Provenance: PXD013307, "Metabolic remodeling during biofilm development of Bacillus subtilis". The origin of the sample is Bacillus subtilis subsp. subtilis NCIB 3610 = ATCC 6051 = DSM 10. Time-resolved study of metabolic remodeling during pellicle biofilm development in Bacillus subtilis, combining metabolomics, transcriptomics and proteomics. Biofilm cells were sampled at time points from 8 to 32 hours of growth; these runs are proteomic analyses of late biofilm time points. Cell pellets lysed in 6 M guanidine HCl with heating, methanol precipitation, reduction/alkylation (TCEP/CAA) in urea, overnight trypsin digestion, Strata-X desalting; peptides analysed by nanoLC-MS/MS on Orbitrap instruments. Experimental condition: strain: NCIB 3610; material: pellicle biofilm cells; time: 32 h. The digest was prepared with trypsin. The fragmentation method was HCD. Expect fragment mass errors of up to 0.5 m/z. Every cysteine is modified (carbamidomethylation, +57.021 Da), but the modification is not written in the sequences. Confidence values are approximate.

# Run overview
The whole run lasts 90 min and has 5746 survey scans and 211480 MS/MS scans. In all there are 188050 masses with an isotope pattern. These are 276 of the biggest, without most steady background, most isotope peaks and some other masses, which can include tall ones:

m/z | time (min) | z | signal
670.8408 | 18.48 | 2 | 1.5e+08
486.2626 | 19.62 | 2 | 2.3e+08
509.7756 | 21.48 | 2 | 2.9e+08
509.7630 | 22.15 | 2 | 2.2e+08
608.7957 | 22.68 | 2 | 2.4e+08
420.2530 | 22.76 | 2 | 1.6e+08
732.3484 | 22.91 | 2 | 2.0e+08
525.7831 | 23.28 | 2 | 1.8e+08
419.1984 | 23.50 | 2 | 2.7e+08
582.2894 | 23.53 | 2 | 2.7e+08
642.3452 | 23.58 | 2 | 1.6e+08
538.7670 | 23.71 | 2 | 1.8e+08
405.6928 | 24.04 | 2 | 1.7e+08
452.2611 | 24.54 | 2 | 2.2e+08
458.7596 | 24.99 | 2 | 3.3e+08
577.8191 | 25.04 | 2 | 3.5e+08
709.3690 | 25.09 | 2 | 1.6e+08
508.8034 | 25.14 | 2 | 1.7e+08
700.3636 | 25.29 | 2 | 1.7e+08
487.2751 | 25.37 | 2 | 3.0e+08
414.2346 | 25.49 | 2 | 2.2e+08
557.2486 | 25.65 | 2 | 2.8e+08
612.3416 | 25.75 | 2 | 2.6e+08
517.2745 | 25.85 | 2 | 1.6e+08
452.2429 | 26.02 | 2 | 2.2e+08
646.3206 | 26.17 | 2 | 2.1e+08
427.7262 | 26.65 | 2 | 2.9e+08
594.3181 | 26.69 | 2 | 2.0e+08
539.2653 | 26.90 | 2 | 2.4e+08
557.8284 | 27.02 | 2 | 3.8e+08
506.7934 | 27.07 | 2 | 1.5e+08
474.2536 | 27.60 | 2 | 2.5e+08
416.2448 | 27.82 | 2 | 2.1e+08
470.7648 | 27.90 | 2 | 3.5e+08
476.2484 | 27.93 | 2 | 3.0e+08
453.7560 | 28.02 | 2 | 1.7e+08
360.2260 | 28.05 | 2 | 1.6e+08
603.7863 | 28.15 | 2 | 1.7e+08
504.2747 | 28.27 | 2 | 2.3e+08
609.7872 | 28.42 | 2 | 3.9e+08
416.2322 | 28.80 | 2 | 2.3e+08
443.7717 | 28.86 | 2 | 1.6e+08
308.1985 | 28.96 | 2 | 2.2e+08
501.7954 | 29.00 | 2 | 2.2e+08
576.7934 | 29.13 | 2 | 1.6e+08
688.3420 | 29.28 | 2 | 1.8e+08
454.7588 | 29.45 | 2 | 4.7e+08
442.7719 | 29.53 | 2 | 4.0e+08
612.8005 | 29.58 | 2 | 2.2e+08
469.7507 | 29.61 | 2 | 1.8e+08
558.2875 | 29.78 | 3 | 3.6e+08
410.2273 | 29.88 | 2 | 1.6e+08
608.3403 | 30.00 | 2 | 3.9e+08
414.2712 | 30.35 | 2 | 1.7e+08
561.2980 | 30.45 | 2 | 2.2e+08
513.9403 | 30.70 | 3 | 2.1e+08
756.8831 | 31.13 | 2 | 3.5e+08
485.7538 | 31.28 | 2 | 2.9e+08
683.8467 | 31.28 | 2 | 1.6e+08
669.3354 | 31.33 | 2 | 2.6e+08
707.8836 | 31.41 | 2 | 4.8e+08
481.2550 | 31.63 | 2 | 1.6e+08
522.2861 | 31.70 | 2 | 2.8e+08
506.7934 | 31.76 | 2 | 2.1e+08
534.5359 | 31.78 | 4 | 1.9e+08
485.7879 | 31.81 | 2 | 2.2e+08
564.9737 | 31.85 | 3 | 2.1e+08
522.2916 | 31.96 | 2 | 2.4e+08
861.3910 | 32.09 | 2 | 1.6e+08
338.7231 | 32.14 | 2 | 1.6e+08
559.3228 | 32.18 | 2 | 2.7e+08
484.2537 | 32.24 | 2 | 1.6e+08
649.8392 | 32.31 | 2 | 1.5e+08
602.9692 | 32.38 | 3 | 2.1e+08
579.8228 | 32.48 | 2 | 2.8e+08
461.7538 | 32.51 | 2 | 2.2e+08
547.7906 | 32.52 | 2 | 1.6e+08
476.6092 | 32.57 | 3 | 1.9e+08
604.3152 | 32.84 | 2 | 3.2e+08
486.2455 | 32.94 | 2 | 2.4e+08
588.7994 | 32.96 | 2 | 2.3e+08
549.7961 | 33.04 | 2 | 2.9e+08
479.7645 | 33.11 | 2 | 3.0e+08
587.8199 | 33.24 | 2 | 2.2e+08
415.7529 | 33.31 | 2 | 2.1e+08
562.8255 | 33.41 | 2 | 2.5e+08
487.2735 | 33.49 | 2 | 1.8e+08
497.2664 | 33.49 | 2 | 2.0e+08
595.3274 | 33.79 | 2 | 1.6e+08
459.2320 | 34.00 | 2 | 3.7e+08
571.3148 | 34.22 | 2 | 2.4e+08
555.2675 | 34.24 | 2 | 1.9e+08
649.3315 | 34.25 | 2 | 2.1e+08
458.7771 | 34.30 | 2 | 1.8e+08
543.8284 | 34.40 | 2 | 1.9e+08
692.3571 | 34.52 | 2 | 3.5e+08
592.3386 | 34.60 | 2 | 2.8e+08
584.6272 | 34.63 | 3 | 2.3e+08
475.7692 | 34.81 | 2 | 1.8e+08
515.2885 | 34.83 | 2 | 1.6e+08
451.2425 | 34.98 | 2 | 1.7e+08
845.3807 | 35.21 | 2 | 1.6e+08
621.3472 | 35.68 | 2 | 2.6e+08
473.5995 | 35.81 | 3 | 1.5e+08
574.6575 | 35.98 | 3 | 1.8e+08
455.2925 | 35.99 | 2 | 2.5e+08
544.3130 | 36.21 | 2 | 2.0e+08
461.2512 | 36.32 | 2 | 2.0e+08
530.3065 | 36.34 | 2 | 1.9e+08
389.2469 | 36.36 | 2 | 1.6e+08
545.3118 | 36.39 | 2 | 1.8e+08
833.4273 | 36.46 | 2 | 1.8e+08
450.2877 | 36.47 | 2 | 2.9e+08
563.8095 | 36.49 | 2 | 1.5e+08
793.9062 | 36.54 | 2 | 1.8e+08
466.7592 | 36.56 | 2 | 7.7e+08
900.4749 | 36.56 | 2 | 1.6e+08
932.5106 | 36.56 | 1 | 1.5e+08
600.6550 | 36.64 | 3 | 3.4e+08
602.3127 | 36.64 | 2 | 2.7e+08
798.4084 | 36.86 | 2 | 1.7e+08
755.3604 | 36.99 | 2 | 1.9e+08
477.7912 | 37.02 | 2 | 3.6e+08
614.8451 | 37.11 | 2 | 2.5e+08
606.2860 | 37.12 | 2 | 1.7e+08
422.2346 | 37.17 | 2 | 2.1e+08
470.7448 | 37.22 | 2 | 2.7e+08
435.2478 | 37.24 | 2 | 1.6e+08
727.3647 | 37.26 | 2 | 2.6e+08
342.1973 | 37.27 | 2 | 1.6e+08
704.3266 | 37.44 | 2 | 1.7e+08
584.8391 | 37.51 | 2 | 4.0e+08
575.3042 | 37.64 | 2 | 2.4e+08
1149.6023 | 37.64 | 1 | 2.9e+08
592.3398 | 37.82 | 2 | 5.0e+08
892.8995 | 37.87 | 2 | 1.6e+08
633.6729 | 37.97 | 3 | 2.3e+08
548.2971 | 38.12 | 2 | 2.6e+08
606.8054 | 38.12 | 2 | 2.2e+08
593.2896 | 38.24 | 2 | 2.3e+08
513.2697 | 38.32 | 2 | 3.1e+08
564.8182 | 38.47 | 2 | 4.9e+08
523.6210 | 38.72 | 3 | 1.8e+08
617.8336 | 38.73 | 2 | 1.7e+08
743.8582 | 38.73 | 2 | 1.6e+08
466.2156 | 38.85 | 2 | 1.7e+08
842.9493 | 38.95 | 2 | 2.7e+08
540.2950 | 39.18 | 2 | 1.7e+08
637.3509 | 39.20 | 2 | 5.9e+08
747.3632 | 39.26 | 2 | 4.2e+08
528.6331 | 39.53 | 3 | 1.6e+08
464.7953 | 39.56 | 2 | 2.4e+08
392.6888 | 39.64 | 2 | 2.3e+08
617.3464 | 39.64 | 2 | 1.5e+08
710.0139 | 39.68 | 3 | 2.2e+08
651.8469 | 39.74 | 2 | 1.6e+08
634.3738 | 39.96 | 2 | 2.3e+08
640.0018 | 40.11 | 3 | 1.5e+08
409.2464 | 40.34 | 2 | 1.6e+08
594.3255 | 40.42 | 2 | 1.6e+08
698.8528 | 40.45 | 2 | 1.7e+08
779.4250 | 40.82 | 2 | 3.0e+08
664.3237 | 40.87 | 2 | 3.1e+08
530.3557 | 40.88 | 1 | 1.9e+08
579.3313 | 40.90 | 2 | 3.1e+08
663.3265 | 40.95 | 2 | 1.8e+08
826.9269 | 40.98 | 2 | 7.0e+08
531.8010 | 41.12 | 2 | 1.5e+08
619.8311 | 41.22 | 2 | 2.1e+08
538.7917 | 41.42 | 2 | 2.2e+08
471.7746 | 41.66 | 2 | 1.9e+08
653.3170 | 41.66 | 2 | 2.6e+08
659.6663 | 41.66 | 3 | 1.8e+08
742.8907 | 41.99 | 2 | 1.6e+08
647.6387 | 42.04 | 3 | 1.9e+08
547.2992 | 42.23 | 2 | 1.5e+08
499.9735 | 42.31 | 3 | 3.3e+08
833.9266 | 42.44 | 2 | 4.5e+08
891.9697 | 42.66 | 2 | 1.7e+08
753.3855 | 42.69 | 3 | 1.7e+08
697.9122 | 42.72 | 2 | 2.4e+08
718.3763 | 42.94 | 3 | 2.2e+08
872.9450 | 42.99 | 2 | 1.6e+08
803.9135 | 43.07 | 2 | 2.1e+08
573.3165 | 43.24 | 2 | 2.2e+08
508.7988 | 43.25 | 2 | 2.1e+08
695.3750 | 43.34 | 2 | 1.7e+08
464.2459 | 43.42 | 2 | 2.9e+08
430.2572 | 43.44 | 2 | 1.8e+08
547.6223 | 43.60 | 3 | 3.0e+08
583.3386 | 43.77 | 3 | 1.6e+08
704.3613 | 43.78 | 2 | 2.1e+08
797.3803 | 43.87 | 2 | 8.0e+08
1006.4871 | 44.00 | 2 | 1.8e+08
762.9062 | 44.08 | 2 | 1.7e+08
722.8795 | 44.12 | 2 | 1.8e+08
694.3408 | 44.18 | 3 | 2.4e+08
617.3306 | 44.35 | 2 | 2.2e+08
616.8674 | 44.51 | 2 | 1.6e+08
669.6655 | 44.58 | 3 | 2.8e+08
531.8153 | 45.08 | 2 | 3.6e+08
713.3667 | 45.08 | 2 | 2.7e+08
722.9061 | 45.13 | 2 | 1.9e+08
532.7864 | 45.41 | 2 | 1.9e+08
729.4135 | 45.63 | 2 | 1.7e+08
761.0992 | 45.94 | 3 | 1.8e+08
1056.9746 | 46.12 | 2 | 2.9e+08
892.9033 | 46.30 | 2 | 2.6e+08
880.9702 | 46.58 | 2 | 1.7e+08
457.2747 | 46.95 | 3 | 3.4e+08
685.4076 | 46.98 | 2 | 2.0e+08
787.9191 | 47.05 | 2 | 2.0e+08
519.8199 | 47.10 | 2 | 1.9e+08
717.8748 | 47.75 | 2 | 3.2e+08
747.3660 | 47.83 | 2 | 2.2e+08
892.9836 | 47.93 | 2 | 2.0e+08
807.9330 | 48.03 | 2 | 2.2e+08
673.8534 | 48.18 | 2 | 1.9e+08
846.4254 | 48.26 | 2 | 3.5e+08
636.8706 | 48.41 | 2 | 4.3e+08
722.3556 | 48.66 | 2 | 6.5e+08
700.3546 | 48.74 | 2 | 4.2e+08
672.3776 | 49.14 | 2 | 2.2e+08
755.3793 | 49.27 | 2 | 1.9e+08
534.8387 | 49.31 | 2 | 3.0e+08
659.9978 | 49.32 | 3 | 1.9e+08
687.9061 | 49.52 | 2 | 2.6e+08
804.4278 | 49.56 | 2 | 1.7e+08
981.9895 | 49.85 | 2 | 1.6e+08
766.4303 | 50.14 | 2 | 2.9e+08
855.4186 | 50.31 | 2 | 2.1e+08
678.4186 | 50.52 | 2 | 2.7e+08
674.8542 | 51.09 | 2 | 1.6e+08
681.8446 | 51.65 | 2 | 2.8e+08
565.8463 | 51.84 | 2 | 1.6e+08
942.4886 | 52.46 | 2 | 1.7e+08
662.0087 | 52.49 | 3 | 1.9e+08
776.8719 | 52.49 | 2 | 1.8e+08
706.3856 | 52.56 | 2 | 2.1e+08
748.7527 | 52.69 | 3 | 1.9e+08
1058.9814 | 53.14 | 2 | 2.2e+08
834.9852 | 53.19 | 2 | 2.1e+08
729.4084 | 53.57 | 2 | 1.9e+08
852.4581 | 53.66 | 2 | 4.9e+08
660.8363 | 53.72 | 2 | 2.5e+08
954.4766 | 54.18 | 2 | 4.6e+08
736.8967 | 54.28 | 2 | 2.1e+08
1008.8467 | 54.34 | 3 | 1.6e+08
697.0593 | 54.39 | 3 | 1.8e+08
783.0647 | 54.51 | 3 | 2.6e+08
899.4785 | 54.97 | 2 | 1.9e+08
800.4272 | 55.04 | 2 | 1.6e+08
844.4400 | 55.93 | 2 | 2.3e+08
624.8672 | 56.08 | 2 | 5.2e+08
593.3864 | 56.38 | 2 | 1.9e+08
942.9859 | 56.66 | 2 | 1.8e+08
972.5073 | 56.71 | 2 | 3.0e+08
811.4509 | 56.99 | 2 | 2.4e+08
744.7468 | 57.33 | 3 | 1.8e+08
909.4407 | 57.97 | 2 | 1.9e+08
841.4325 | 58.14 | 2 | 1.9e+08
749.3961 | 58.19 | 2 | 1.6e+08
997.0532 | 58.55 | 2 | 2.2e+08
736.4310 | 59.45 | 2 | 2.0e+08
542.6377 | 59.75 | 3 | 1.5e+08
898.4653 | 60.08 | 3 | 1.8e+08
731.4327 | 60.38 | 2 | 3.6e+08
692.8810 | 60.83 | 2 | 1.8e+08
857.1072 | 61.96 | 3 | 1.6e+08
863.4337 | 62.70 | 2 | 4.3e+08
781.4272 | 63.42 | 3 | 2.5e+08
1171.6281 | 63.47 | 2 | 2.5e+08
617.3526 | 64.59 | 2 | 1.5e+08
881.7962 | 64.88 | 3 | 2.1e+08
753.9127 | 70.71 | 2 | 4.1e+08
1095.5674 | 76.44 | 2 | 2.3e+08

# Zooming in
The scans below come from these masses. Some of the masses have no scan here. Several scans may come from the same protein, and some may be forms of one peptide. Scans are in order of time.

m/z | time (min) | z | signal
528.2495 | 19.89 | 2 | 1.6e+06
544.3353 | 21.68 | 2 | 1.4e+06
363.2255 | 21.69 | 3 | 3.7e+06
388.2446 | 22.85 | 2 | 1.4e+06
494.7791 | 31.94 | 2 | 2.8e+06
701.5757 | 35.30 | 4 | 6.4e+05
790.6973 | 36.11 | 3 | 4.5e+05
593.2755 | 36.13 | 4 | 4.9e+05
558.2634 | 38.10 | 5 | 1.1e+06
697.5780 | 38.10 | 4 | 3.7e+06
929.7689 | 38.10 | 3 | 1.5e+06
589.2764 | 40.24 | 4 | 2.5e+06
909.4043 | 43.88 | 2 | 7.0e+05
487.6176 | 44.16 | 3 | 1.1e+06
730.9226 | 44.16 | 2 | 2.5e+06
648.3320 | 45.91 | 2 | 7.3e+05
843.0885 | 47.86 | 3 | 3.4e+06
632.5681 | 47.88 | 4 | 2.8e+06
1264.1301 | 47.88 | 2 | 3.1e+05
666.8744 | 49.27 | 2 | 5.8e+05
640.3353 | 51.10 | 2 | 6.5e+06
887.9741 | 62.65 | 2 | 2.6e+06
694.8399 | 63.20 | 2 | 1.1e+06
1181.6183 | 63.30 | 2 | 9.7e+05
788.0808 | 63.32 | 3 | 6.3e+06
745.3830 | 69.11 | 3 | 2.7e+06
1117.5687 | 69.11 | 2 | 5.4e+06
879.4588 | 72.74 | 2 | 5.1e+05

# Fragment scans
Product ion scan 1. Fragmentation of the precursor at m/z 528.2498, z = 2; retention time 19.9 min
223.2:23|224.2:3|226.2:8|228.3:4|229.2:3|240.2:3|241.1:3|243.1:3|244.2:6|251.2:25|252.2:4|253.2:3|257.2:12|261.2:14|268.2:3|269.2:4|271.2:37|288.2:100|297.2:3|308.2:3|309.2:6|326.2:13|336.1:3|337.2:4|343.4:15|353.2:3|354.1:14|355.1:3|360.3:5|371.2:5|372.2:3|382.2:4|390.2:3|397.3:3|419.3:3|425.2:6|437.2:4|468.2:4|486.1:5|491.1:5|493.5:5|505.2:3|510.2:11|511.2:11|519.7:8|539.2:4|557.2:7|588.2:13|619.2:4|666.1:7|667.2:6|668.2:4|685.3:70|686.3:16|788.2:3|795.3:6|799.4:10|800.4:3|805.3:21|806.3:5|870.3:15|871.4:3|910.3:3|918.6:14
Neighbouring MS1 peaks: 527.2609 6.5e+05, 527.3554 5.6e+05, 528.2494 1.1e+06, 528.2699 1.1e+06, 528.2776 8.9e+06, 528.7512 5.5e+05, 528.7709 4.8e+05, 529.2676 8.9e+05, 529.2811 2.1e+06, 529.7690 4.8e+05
Candidates:
#1 HLWNDENK - confident
Peak labels: {"223.2": "a2", "243.1": "y2-H2O", "251.2": "b2", "261.2": "y2", "390.2": "y3", "419.3": "b3-H2O", "437.2": "b3", "505.2": "y4", "619.2": "y5", "795.3": "b6", "805.3": "y6", "806.3": "y6 13C", "918.6": "y7"}

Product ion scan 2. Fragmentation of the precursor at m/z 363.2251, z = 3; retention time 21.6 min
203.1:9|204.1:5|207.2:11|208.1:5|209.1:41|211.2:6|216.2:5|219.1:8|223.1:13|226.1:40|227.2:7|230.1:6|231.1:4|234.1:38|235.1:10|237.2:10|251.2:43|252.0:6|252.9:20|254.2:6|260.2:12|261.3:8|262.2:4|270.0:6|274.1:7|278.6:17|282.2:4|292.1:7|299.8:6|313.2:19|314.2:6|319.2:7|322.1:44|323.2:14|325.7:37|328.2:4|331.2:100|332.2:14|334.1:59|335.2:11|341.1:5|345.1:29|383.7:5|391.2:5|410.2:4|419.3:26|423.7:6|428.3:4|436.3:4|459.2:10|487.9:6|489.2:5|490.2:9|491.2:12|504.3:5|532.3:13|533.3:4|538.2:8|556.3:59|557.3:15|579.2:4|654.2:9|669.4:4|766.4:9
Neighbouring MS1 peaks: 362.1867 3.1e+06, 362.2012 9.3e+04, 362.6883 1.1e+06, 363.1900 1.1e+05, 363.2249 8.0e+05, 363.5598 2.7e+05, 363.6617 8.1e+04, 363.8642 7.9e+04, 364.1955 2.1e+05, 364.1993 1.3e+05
Candidates:
#1 LHAPIPKPSK - confident
Peak labels: {"223.1": "a2", "234.1": "y2", "251.2": "b2", "278.6": "y5++", "313.2": "y3-H2O", "322.1": "b3", "325.7": "y9+++", "331.2": "y3", "383.7": "y7++", "459.2": "y4", "487.9": "y9++", "532.3": "b5", "533.3": "b5 13C", "556.3": "y5", "557.3": "y5 13C", "669.4": "y6", "766.4": "y7"}

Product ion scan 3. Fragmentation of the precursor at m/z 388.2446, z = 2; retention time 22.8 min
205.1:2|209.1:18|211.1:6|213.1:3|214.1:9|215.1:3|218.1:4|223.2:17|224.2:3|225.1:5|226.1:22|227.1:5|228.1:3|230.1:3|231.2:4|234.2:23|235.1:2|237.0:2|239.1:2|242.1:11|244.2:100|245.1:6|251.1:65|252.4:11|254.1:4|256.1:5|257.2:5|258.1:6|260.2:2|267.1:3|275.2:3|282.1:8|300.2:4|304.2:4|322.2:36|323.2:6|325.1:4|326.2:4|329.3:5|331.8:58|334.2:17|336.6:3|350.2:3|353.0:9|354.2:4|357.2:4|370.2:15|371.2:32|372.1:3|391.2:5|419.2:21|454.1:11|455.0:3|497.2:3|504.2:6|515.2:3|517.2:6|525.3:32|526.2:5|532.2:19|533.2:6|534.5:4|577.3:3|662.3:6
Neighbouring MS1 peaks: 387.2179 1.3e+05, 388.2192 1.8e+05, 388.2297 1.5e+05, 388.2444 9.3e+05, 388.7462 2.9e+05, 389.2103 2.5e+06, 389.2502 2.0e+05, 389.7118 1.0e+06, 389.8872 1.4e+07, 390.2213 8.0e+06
Against scan 2, this peptide measures about 312.18 Da lighter. The peaks in common include that scan's b2, b3 and b5. Moved by the same mass, divided by the ion's charge: scan 2's y5 to 244.2 (y2 here), y6 to 357.2 (y3 here), y7 to 454.1 (y4 here), y9++ to 331.8 (y6++ here).
Candidates:
#1 LHAPIPK - confident
Peak labels: {"223.2": "a2", "226.1": "y2-H2O", "244.2": "y2", "251.1": "b2", "304.2": "b3-H2O", "322.2": "b3", "331.8": "y6++", "357.2": "y3", "419.2": "b4", "454.1": "y4", "455.0": "y4 13C", "525.3": "y5", "526.2": "y5 13C", "532.2": "b5", "533.2": "b5 13C", "662.3": "y6"}

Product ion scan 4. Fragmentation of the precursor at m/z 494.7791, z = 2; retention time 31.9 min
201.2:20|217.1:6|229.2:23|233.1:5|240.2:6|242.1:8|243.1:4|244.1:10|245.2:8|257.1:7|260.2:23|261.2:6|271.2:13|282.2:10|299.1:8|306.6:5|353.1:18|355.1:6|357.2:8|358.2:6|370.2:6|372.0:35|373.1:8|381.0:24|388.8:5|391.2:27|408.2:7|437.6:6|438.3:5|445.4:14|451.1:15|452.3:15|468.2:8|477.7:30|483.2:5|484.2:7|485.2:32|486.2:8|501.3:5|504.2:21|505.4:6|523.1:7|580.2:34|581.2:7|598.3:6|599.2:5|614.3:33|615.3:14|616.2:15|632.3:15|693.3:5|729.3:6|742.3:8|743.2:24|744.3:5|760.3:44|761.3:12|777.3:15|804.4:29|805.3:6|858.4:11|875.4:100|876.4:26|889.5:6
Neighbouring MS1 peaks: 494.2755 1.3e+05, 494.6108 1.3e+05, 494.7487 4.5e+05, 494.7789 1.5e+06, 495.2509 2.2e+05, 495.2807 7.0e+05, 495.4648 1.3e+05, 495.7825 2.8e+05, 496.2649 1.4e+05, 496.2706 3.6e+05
Candidates:
#1 IDQQLMIK - confident
Peak labels: {"201.2": "a2", "229.2": "b2", "242.1": "y2-H2O", "260.2": "y2", "357.2": "b3", "391.2": "y3", "438.3": "y7++", "468.2": "b4-NH3", "485.2": "b4", "486.2": "b4 13C", "504.2": "y4", "505.4": "y4 13C", "580.2": "b5-H2O", "598.3": "b5", "632.3": "y5", "729.3": "b6", "760.3": "y6", "761.3": "y6 13C", "858.4": "y7-NH3", "875.4": "y7", "876.4": "y7 13C"}

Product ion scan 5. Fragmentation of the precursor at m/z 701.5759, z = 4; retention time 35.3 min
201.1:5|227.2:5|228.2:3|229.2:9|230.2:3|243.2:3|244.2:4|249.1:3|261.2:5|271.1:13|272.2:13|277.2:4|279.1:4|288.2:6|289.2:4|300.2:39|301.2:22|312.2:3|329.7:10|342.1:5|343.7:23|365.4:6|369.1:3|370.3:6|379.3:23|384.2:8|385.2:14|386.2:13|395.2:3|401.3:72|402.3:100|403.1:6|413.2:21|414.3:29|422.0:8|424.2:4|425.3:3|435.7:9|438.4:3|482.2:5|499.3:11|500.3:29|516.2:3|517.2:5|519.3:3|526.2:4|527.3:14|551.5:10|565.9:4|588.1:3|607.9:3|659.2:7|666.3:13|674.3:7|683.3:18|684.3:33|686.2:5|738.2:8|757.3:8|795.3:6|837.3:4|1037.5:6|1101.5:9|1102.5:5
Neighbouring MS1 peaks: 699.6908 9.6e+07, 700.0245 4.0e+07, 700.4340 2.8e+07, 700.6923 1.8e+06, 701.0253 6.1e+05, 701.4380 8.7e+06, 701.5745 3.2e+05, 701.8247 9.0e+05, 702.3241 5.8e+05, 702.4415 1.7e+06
Candidates:
#1 NYRDHAIEMGSEADIPEHPM[Oxidation]VFTK - probable
Peak labels: {"261.2": "b2-NH3", "343.7": "b5++", "379.3": "b6++", "395.2": "y3", "435.7": "b7++", "500.3": "b8++", "551.5": "y9++", "565.9": "b9++", "683.3": "y18+++", "686.2": "b5", "757.3": "b6", "795.3": "b14++", "1101.5": "y9", "1102.5": "y9 13C"}

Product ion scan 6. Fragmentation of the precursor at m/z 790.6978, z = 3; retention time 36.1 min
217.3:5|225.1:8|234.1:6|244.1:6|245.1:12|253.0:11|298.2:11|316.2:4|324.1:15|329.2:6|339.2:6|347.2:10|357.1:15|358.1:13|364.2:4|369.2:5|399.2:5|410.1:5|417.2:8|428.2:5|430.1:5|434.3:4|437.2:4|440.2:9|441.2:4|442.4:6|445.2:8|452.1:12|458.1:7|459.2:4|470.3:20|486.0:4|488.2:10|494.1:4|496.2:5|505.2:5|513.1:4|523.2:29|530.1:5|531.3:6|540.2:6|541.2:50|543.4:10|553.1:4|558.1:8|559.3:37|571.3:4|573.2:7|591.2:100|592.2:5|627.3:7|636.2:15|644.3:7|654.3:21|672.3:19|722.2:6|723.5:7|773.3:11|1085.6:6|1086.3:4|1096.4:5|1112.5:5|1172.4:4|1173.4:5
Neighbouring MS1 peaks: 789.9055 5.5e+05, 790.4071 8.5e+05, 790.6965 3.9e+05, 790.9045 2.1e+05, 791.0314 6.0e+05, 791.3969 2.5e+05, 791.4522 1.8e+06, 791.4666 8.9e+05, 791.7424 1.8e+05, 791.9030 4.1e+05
Candidates:
#1 DHAIEM[Oxidation]GSEADIPEHPMVFTK - confident
Peak labels: {"225.1": "a2", "253.0": "b2", "324.1": "b3", "357.1": "b6++", "437.2": "b4", "543.4": "y9++", "591.2": "y10-H2O++ or y10-NH3++", "1085.6": "y9", "1112.5": "b20++", "1172.4": "b11"}

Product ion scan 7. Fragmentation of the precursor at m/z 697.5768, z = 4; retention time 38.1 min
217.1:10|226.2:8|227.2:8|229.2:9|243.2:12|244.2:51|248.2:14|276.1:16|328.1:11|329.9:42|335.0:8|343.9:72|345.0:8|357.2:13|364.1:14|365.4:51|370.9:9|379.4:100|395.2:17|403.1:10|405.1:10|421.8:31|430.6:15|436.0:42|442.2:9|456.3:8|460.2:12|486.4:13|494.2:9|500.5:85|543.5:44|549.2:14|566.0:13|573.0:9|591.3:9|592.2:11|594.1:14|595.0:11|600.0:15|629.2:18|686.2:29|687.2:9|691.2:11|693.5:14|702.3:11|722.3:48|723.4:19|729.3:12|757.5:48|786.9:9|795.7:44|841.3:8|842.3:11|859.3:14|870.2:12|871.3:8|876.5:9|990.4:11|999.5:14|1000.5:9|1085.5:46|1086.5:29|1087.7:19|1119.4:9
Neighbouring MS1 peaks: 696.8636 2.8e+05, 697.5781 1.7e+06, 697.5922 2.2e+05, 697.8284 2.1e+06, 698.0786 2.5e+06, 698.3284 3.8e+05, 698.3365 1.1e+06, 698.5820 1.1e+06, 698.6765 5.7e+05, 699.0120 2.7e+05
Relative to scan 5, this peptide measures about 16.00 Da lighter. Shared peaks include scan 5's b5, b5++, b6++, b7++, b8++, b14++ and y3. Shifted by that mass: scan 5's y9 to 1085.5.
Candidates:
#1 NYRDHAIEMGSEADIPEHPMVFTK - confident
Peak labels: {"248.2": "y2", "343.9": "b5++", "379.4": "b6++", "395.2": "y3", "436.0": "b7++", "494.2": "y4", "500.5": "b8++", "549.2": "b4", "594.1": "b10++", "600.0": "y10++", "686.2": "b5", "687.2": "b5 13C", "702.3": "b12++", "722.3": "y6", "723.4": "y6 13C", "757.5": "y13++", "795.7": "b14++", "859.3": "y7", "999.5": "b8", "1000.5": "b8 13C", "1085.5": "y9", "1086.5": "y9 13C"}

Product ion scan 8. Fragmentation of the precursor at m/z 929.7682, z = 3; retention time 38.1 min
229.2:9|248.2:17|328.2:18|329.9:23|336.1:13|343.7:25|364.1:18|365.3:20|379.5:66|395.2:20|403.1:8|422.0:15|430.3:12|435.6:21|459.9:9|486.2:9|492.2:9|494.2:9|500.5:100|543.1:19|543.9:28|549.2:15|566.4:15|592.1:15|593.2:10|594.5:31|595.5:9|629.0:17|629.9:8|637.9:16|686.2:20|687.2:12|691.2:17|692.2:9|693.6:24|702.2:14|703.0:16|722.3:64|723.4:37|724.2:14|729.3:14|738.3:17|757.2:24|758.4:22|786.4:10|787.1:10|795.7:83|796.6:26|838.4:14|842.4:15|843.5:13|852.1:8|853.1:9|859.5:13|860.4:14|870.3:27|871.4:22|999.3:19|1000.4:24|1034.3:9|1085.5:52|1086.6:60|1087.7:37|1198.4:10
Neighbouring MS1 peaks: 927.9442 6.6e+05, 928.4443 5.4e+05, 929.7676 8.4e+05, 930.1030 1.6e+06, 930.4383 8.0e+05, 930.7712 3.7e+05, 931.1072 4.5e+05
Same neutral mass as scan 7, at another charge and at about the same time. Recurring here: scan 7's b8++, b12++, b14++, y3, y4, y6, y7 and y9.
Candidates:
#1 NYRDHAIEMGSEADIPEHPMVFTK - confident
Peak labels: {"343.7": "b5++", "379.5": "b6++", "395.2": "y3", "430.3": "y7++", "435.6": "b7++", "494.2": "y4", "500.5": "b8++", "549.2": "b4", "594.5": "b10++ or b16-H2O+++", "686.2": "b5", "687.2": "b5 13C", "702.2": "b12++", "722.3": "y6", "723.4": "y6 13C", "757.2": "b6 or y13++", "795.7": "b14++", "859.5": "y7", "870.3": "b7", "999.3": "b8", "1085.5": "y9", "1198.4": "y10"}

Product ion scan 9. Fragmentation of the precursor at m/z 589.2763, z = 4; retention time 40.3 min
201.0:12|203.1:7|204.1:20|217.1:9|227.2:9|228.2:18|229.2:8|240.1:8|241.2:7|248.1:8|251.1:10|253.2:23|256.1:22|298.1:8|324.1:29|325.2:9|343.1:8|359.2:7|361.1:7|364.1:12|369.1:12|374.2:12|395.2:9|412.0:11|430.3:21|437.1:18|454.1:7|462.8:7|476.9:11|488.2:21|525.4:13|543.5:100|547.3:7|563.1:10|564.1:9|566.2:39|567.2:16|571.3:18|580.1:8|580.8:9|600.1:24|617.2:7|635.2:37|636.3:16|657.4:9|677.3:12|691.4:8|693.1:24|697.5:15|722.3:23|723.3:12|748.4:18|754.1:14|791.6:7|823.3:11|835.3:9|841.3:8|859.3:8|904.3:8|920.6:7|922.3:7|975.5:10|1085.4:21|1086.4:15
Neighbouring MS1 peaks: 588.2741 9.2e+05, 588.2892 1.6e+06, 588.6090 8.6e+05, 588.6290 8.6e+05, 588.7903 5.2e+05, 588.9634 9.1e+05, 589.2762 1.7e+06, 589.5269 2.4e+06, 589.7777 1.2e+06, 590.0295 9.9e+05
Relative to scan 6, the neutral mass is about 16.00 Da lighter. The peaks in common include scan 6's b3, b4, y9 and y9++.
Candidates:
#1 DHAIEMGSEADIPEHPMVFTK - confident
Peak labels: {"248.1": "y2", "324.1": "b3", "395.2": "y3", "430.3": "y7++", "437.1": "b4", "543.5": "y9++", "566.2": "b5", "567.2": "b5 13C", "600.1": "y10++", "635.2": "b12++", "657.4": "y11++", "722.3": "y6", "723.3": "y6 13C", "748.4": "b14++ or y13-H2O++", "754.1": "b7", "823.3": "b8-H2O", "841.3": "b8", "859.3": "y7", "1085.4": "y9", "1086.4": "y9 13C"}

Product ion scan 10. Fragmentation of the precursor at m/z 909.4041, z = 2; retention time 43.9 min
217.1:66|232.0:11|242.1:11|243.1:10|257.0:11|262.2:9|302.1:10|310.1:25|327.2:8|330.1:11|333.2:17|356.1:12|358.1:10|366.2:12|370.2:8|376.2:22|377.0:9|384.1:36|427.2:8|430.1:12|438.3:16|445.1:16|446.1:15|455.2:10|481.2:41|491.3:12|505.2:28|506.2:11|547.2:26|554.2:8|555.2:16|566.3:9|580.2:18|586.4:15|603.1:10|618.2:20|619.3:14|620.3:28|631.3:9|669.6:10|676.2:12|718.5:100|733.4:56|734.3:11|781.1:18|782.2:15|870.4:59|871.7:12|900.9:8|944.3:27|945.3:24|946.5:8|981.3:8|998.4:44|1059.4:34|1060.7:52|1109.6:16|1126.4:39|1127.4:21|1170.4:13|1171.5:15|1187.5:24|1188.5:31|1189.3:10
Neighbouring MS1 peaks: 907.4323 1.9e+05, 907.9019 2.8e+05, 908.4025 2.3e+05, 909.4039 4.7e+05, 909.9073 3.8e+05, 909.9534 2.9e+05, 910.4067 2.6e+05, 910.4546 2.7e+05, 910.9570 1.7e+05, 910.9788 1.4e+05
Candidates:
#1 SELDWQDYYIENSR - confident
Peak labels: {"217.1": "b2", "262.2": "y2", "302.1": "a3", "330.1": "b3", "358.1": "y3-H2O", "376.2": "y3", "427.2": "b4-H2O", "445.1": "b4", "505.2": "y4", "506.2": "y4 13C", "618.2": "y5", "631.3": "b5", "944.3": "y7", "1059.4": "y8", "1187.5": "y9"}

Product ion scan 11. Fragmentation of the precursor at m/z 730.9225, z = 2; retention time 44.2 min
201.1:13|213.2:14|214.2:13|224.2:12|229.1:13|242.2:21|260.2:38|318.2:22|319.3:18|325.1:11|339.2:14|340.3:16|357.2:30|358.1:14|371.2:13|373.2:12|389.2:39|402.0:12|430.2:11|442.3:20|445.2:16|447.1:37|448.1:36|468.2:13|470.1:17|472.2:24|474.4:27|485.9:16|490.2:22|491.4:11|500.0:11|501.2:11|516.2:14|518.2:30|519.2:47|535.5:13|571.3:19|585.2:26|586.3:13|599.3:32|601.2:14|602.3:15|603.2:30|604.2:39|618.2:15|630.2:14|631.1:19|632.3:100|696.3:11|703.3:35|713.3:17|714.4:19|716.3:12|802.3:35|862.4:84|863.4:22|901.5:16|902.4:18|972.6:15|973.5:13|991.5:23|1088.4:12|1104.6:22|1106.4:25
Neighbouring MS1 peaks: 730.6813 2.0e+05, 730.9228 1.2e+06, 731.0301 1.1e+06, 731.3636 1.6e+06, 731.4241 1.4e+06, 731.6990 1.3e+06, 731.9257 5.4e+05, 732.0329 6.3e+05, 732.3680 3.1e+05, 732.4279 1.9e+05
Candidates:
#1 KIDLEPYQTLLK - confident
Peak labels: {"224.2": "b2-H2O", "242.2": "b2", "260.2": "y2", "339.2": "b3-H2O", "340.3": "b3-NH3", "357.2": "b3", "373.2": "y3", "442.3": "a4", "474.4": "y4", "571.3": "a5", "599.3": "b5", "602.3": "y5", "696.3": "b6", "862.4": "y7", "863.4": "y7 13C", "991.5": "y8", "1104.6": "y9"}

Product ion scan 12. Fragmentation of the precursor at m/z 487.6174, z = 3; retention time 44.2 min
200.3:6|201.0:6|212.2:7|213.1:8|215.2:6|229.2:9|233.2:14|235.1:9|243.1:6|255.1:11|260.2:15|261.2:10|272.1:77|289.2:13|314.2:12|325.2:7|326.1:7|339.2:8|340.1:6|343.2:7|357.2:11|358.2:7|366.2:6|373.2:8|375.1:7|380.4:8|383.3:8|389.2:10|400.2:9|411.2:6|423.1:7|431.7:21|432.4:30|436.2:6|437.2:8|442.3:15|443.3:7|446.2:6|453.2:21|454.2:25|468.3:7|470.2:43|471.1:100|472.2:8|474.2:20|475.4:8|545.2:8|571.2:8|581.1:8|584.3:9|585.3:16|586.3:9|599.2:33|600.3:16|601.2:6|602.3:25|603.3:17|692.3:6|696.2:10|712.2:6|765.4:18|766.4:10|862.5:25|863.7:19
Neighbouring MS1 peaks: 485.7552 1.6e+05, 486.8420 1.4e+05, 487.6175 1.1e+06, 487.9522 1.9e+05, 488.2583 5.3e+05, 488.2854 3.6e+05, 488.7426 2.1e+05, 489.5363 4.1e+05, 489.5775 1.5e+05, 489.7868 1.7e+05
The same neutral mass as scan 11, in a different charge state and at about the same time. Shared peaks include that scan's b3, b5, b6, y2, y3, y4, y5 and y7.
Candidates:
#1 KIDLEPYQTLLK - confident
Peak labels: {"243.1": "y2-NH3", "260.2": "y2", "357.2": "b3", "373.2": "y3", "383.3": "y6++", "431.7": "y7++", "453.2": "b4-NH3", "470.2": "b4", "474.2": "y4", "475.4": "y4 13C", "545.2": "b9++", "584.3": "y5-H2O", "585.3": "y5-NH3", "599.2": "b5", "600.3": "b5 13C", "602.3": "y5", "696.2": "b6", "765.4": "y6", "766.4": "y6 13C", "862.5": "y7"}

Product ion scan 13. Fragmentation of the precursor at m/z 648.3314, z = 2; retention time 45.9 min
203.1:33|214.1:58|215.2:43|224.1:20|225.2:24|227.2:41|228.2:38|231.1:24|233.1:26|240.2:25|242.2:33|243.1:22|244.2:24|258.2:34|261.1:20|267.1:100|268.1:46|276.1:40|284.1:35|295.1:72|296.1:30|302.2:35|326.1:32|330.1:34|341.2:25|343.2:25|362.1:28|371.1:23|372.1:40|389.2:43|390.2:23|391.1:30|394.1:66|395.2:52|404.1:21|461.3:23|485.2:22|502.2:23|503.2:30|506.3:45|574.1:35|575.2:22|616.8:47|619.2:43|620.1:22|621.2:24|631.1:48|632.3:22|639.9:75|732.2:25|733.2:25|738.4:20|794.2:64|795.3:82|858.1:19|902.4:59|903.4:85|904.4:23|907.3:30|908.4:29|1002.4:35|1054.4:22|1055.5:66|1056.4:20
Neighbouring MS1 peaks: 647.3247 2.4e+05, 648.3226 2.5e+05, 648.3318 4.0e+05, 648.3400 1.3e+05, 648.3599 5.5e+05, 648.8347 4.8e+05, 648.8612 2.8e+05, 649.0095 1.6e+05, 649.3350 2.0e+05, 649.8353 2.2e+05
Candidates:
#1 M[Oxidation]FVGLIIDDEK - confident
Peak labels: {"267.1": "a2", "276.1": "y2", "295.1": "b2", "391.1": "y3", "394.1": "b3", "506.3": "y4", "619.2": "y5", "620.1": "y5 13C", "732.2": "y6", "902.4": "y8", "1002.4": "b9-H2O"}

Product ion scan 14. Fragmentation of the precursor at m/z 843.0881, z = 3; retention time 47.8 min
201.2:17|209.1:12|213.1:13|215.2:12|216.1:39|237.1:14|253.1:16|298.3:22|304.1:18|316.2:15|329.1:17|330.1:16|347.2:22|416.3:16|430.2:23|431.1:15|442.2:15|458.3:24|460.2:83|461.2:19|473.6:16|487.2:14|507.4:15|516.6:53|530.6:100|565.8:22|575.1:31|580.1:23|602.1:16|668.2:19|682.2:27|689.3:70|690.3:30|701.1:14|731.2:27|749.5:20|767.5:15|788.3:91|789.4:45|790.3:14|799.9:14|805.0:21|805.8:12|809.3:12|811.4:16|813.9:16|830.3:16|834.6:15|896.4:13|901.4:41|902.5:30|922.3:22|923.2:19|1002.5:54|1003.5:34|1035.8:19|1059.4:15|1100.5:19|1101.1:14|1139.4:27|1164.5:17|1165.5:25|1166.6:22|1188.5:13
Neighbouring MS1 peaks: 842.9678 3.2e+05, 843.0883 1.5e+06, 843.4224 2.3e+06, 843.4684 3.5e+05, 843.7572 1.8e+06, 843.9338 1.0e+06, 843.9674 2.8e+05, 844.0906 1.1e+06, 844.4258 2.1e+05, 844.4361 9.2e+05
Candidates:
#1 ISKEDAYDHVFGYTIVNDITAR - confident
Peak labels: {"201.2": "b2", "329.1": "b3", "347.2": "y3", "458.3": "b4", "460.2": "y4", "461.2": "y4 13C", "530.6": "b9++", "575.1": "y5", "689.3": "y6", "690.3": "y6 13C", "788.3": "y7", "789.4": "y7 13C", "813.9": "b14++", "901.4": "y8", "902.5": "y8 13C", "922.3": "b8", "1002.5": "y9", "1003.5": "y9 13C", "1059.4": "b9", "1100.5": "y19++", "1164.5": "y20++", "1165.5": "y10", "1166.6": "y10 13C"}

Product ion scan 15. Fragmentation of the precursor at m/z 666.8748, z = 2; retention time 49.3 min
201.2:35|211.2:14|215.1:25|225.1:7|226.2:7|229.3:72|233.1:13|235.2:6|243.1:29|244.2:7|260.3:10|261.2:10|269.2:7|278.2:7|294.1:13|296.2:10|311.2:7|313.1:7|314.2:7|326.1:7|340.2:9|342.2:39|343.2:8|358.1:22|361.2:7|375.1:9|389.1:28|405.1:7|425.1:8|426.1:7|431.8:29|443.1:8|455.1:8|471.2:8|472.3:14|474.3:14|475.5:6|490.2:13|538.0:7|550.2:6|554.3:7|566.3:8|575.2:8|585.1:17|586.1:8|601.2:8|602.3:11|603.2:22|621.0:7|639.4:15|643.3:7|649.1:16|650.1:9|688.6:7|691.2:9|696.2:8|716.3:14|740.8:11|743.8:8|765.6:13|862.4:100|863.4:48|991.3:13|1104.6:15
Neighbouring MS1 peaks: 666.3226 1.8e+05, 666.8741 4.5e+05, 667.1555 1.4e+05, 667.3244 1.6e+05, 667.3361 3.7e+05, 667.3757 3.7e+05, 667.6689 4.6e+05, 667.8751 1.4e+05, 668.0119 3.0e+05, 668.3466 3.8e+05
Against scan 12, this peptide measures about 128.10 Da lighter. The peaks in common include that scan's y2, y4, y5, y6, y7 and y7++. Moved by the same mass: scan 12's b3 to 229.3 (b2 here), b4 to 342.2 (b3 here), b5 to 471.2 (b4 here).
Candidates:
#1 IDLEPYQTLLK - confident
Peak labels: {"201.2": "a2", "211.2": "b2-H2O", "229.3": "b2", "243.1": "y2-NH3", "260.3": "y2", "314.2": "a3", "342.2": "b3", "431.8": "y7++", "443.1": "a4", "471.2": "b4", "474.3": "y4", "550.2": "b5-H2O", "602.3": "y5", "765.6": "y6", "862.4": "y7", "863.4": "y7 13C", "991.3": "y8", "1104.6": "y9"}

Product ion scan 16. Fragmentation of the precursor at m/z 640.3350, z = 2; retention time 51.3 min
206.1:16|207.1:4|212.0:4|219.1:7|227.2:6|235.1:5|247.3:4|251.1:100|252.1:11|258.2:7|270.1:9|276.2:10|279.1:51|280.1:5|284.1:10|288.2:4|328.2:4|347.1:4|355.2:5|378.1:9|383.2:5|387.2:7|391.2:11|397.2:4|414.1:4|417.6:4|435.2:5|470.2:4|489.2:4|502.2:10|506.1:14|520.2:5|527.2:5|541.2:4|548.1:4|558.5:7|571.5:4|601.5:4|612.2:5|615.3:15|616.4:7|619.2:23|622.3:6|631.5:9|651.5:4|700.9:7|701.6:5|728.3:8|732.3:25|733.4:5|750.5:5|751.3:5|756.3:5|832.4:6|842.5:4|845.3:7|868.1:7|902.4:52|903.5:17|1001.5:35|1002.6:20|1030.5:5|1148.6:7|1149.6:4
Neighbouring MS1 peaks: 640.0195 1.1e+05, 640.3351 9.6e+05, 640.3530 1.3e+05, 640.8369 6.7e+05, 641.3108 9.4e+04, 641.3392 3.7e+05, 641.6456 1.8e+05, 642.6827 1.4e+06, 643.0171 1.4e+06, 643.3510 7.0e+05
Relative to scan 13, this peptide measures about 15.99 Da lighter. The peaks in common include that scan's y2, y3, y4, y5, y6 and y8. Moved by the same mass: scan 13's b2 to 279.1, b3 to 378.1.
Candidates:
#1 MFVGLIIDDEK - confident
Peak labels: {"251.1": "a2", "276.2": "y2", "279.1": "b2", "378.1": "b3", "391.2": "y3", "435.2": "b4", "489.2": "y4-NH3", "506.1": "y4", "548.1": "b5", "619.2": "y5", "631.5": "p-H2O++", "732.3": "y6", "733.4": "y6 13C", "756.3": "b7-H2O", "902.4": "y8", "903.5": "y8 13C", "1001.5": "y9", "1002.6": "y9 13C", "1148.6": "y10", "1149.6": "y10 13C"}

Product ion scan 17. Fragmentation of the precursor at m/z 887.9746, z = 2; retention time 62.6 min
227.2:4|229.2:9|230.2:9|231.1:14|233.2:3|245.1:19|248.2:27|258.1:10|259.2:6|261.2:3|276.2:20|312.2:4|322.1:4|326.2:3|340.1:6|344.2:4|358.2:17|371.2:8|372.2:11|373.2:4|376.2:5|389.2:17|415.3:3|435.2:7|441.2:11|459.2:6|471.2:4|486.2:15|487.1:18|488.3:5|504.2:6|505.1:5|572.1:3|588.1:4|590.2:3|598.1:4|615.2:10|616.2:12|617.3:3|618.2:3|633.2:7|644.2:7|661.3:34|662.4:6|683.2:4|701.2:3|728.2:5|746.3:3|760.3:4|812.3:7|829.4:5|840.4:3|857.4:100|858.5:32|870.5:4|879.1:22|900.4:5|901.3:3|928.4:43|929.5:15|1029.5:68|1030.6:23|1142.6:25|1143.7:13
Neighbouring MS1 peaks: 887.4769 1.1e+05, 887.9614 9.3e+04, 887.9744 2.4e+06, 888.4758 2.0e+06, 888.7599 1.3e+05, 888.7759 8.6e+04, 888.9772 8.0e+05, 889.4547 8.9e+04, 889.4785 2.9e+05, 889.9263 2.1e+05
Candidates:
#1 QFLDELTAPVPELFR - confident
Peak labels: {"248.2": "a2", "258.1": "b2-H2O", "276.2": "b2", "322.1": "y2", "371.2": "b3-H2O", "372.2": "b3-NH3", "373.2": "b3-NH3 13C", "389.2": "b3", "435.2": "y3", "486.2": "b4-H2O", "487.1": "b4-NH3", "488.3": "b4-NH3 13C", "504.2": "b4", "615.2": "b5-H2O", "616.2": "b5-NH3", "617.3": "b5-NH3 13C", "633.2": "b5", "661.3": "y5", "662.4": "y5 13C", "728.2": "b6-H2O", "746.3": "b6", "760.3": "y6", "829.4": "b7-H2O", "840.4": "y7-NH3", "857.4": "y7", "858.5": "y7 13C", "879.1": "p-H2O++", "900.4": "b8-H2O", "928.4": "y8", "929.5": "y8 13C", "1029.5": "y9", "1030.6": "y9 13C", "1142.6": "y10", "1143.7": "y10 13C"}

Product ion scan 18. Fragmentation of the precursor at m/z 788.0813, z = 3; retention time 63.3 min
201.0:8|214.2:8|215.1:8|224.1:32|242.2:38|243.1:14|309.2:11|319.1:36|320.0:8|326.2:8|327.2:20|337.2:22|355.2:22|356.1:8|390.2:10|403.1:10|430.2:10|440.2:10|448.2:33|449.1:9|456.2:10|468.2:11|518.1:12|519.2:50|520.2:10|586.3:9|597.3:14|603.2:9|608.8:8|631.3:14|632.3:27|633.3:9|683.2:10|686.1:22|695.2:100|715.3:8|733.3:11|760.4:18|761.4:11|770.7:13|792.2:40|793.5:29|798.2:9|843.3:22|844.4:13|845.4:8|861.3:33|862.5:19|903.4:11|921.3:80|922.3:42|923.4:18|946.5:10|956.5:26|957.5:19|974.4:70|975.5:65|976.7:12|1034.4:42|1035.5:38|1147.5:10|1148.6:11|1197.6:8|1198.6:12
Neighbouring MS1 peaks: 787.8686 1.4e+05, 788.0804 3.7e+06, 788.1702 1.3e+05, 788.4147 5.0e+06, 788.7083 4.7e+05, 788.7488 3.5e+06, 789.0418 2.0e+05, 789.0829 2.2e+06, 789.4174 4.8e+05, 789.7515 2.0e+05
Candidates:
#1 KLFELETIPGSLIECIAEGDK - confident
Peak labels: {"214.2": "a2", "224.1": "b2-H2O", "242.2": "b2", "319.1": "y3", "448.2": "y4", "449.1": "y4 13C", "518.1": "b4 or y9++", "519.2": "y5", "520.2": "y5 13C", "608.8": "y11-H2O++ or b11++", "631.3": "b5", "632.3": "y6", "633.3": "y6 13C", "695.2": "y13++", "760.4": "b6", "761.4": "b6 13C", "792.2": "y7", "843.3": "b7-H2O", "861.3": "b7", "862.5": "b7 13C", "903.4": "y8-H2O", "921.3": "y8", "922.3": "y8 13C", "946.5": "a8", "956.5": "b8-H2O", "974.4": "b8", "1034.4": "y9", "1147.5": "y10", "1197.6": "b11-H2O"}

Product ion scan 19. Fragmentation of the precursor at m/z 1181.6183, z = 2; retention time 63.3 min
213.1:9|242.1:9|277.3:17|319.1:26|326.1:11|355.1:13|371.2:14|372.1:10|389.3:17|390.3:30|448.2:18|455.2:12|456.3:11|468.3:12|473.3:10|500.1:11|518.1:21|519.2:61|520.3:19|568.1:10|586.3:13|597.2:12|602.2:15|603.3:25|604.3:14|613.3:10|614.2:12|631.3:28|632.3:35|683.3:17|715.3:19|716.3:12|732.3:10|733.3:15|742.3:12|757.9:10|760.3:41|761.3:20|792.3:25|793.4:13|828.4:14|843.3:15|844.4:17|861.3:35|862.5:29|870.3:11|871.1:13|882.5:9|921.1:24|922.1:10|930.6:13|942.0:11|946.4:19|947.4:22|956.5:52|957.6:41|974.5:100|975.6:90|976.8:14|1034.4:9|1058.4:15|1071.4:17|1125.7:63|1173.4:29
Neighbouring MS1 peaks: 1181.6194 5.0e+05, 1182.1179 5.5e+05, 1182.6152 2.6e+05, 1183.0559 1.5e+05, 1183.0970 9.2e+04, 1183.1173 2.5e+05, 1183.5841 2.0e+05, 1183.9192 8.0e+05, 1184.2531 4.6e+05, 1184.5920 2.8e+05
Same neutral mass as scan 18, in a different charge state and at about the same time. Recurring here: that scan's b7, b8, y3, y4, y5, y6, y7 and y9.
Candidates:
#1 KLFELETIPGSLIECIAEGDK - confident
Peak labels: {"242.1": "b2", "319.1": "y3", "371.2": "b3-H2O", "389.3": "b3", "448.2": "y4", "500.1": "b4-H2O", "518.1": "b4", "519.2": "y5", "520.3": "y5 13C", "603.3": "a5", "613.3": "b5-H2O", "614.2": "y6-H2O or b5-NH3", "631.3": "b5", "632.3": "y6", "742.3": "b6-H2O", "760.3": "b6", "761.3": "b6 13C", "792.3": "y7", "793.4": "y7 13C", "844.4": "b7-NH3", "861.3": "b7", "946.4": "a8", "956.5": "b8-H2O", "957.6": "b8-H2O 13C", "974.5": "b8", "1034.4": "y9", "1071.4": "b9"}

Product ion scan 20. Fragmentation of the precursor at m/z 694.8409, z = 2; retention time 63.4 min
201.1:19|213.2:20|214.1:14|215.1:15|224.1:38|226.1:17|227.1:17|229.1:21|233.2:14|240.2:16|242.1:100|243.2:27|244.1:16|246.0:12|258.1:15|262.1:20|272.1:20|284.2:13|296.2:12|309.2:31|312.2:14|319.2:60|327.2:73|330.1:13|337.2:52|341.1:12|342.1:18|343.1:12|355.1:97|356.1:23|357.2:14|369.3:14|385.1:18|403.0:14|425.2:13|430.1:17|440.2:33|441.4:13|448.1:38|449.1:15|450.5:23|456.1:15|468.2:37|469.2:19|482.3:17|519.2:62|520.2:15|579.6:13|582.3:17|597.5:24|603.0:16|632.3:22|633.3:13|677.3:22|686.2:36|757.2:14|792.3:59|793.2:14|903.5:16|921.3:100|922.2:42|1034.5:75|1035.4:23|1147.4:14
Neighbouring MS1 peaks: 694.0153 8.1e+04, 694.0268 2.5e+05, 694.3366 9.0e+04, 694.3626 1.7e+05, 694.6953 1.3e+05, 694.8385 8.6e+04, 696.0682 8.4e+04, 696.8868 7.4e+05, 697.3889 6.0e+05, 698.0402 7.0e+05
Compared with scan 19, the neutral mass is about 973.55 Da lighter. Shared peaks include scan 19's y3, y4, y5, y6, y7 and y9.
Candidates:
#1 PGSLIECIAEGDK - confident
Peak labels: {"224.1": "b3-H2O", "242.1": "b3", "262.1": "y2", "319.2": "y3", "327.2": "a4", "337.2": "b4-H2O", "355.1": "b4", "356.1": "b4 13C", "430.1": "y4-H2O", "440.2": "a5", "448.1": "y4", "449.1": "y4 13C", "468.2": "b5", "519.2": "y5", "520.2": "y5 13C", "632.3": "y6", "686.2": "p-H2O++", "757.2": "b7", "792.3": "y7", "793.2": "y7 13C", "921.3": "y8", "922.2": "y8 13C", "1034.5": "y9", "1035.4": "y9 13C", "1147.4": "y10"}

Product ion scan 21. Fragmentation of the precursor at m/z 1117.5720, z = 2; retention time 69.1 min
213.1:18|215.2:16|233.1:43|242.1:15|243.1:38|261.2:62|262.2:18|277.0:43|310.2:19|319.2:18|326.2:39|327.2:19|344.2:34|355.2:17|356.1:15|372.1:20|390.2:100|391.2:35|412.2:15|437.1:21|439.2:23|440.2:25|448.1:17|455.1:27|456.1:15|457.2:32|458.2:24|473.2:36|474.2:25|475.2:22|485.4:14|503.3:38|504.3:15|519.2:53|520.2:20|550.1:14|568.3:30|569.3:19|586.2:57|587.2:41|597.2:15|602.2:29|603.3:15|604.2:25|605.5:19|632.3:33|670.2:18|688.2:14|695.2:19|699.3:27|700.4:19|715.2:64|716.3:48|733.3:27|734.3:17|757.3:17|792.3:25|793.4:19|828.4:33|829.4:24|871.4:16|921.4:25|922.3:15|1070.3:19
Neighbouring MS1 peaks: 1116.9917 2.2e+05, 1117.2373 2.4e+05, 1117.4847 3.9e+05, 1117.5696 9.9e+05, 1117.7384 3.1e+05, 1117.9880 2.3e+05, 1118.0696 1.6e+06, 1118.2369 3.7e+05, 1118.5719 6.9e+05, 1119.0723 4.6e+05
Against scan 19, the neutral mass is about 128.09 Da lighter. The peaks in common include scan 19's y3, y4, y5 and y7. Shifted by that mass: that scan's b3 to 261.2 (b2 here), b4 to 390.2 (b3 here), b5 to 503.3 (b4 here), b7 to 733.3 (b6 here).
Candidates:
#1 LFELETIPGSLIECIAEGDK - confident
Peak labels: {"233.1": "a2", "243.1": "b2-H2O", "261.2": "b2", "319.2": "y3", "372.1": "b3-H2O", "390.2": "b3", "391.2": "b3 13C", "448.1": "y4", "503.3": "b4", "504.3": "b4 13C", "519.2": "y5", "520.2": "y5 13C", "632.3": "y6 or b5", "733.3": "b6", "734.3": "b6 13C", "792.3": "y7", "828.4": "b7-H2O", "921.4": "y8", "922.3": "y8 13C"}

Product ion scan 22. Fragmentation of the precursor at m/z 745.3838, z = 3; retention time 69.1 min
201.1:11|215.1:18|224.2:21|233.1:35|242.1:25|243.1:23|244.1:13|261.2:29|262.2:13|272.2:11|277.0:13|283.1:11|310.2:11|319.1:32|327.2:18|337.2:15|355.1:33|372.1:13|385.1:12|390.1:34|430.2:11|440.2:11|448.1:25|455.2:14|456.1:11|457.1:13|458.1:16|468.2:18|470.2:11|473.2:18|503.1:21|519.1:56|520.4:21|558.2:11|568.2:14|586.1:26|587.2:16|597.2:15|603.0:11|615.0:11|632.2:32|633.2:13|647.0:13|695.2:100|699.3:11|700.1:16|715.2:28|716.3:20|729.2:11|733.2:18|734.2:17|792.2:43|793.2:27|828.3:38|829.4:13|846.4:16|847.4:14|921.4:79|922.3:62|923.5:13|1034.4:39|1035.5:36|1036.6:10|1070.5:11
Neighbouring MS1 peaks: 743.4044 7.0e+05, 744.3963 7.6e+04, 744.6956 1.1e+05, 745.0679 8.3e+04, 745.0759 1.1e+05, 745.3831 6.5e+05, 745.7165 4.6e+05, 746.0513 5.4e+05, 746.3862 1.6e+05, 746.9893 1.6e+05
The same neutral mass as scan 21, in a different charge state and at about the same time. The peaks in common include scan 21's b2, b3, b6, y3, y4, y5, y7 and y8.
Candidates:
#1 LFELETIPGSLIECIAEGDK - confident
Peak labels: {"233.1": "a2", "261.2": "b2", "319.1": "y3", "372.1": "b3-H2O", "390.1": "b3", "448.1": "y4", "519.1": "y5", "632.2": "y6 or b5", "695.2": "y13++", "715.2": "b6-H2O", "733.2": "b6", "792.2": "y7", "793.2": "y7 13C", "828.3": "b7-H2O", "829.4": "b7-H2O 13C", "846.4": "b7", "921.4": "y8", "1034.4": "y9"}

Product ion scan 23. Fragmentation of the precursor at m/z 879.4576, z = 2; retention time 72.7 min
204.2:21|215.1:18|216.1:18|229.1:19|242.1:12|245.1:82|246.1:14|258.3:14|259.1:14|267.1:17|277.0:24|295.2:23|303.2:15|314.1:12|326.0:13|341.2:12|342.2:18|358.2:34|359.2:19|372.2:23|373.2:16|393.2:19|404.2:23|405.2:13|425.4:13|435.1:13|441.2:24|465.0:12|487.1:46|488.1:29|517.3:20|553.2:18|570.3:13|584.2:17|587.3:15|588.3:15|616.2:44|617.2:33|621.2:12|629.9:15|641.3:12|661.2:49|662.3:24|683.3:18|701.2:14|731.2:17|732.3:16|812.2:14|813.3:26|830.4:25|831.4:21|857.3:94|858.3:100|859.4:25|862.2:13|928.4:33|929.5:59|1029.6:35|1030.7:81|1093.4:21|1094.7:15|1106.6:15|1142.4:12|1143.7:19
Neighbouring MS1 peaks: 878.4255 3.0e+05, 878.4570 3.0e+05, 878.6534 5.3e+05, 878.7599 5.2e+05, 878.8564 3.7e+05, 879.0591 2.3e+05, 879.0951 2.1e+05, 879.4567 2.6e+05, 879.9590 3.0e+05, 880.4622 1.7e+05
Relative to scan 17, the neutral mass is about 17.03 Da lighter. Shared peaks include that scan's y3, y5, y7, y8, y9 and y10. Shifted by that mass: that scan's b2 to 259.1, b3 to 372.2, b4 to 487.1, b5 to 616.2.
Candidates:
#1 [Gln->pyro-Glu]-QFLDELTAPVPELFR - confident
Peak labels: {"242.1": "b2-NH3", "259.1": "b2", "372.2": "b3", "435.1": "y3", "487.1": "b4", "616.2": "b5", "661.2": "y5", "662.3": "y5 13C", "812.2": "b7-H2O", "813.3": "b7-NH3", "830.4": "b7", "857.3": "y7", "928.4": "y8", "1029.6": "y9", "1142.4": "y10"}

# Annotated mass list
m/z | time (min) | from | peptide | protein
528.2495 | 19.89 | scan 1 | HLWNDENK | yneK
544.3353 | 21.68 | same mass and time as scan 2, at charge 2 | LHAPIPKPSK | yisK
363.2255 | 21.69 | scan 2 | LHAPIPKPSK | yisK
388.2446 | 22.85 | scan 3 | LHAPIPK | yisK
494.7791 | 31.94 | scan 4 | IDQQLMIK | yneK
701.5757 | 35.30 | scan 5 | NYRDHAIEMGSEADIPEHPM[Oxidation]VFTK | yisK
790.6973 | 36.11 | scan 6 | DHAIEM[Oxidation]GSEADIPEHPMVFTK | yisK
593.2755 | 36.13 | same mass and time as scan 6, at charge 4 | DHAIEM[Oxidation]GSEADIPEHPMVFTK | yisK
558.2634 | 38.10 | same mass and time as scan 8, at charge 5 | NYRDHAIEMGSEADIPEHPMVFTK | yisK
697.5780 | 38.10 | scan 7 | NYRDHAIEMGSEADIPEHPMVFTK | yisK
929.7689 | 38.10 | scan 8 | NYRDHAIEMGSEADIPEHPMVFTK | yisK
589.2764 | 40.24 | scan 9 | DHAIEMGSEADIPEHPMVFTK | yisK
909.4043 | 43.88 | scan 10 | SELDWQDYYIENSR | yneK
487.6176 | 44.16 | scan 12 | KIDLEPYQTLLK | yneK
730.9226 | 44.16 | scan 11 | KIDLEPYQTLLK | yneK
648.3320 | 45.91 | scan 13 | M[Oxidation]FVGLIIDDEK | yisK
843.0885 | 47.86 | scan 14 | ISKEDAYDHVFGYTIVNDITAR | yisK
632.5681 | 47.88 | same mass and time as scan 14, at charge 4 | ISKEDAYDHVFGYTIVNDITAR | yisK
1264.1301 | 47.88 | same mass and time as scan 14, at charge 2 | ISKEDAYDHVFGYTIVNDITAR | yisK
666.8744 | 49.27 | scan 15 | IDLEPYQTLLK | yneK
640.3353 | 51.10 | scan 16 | MFVGLIIDDEK | yisK
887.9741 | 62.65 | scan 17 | QFLDELTAPVPELFR | yneK
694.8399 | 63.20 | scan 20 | PGSLIECIAEGDK | yisK
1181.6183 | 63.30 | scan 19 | KLFELETIPGSLIECIAEGDK | yisK
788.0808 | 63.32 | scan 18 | KLFELETIPGSLIECIAEGDK | yisK
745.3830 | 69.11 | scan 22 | LFELETIPGSLIECIAEGDK | yisK
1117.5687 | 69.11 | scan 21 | LFELETIPGSLIECIAEGDK | yisK
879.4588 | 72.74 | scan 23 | [Gln->pyro-Glu]-QFLDELTAPVPELFR | yneK

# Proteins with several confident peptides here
- Scans 1, 4, 10, 11, 12, 15, 17 and 23: 6 peptides of Membrane protein YneK (yneK, P45711). These scans cover residues 43-79, 102-109 and 131-142 of its 142 residues.
- Scans 2, 3, 5, 6, 7, 8, 9, 13, 14, 16, 18, 19, 20, 21 and 22: 9 peptides of Oxaloacetate tautomerase YisK (yisK, O06724). These scans cover residues 12-22, 32-52, 83-92, 100-123 and 162-183 of its 301 residues.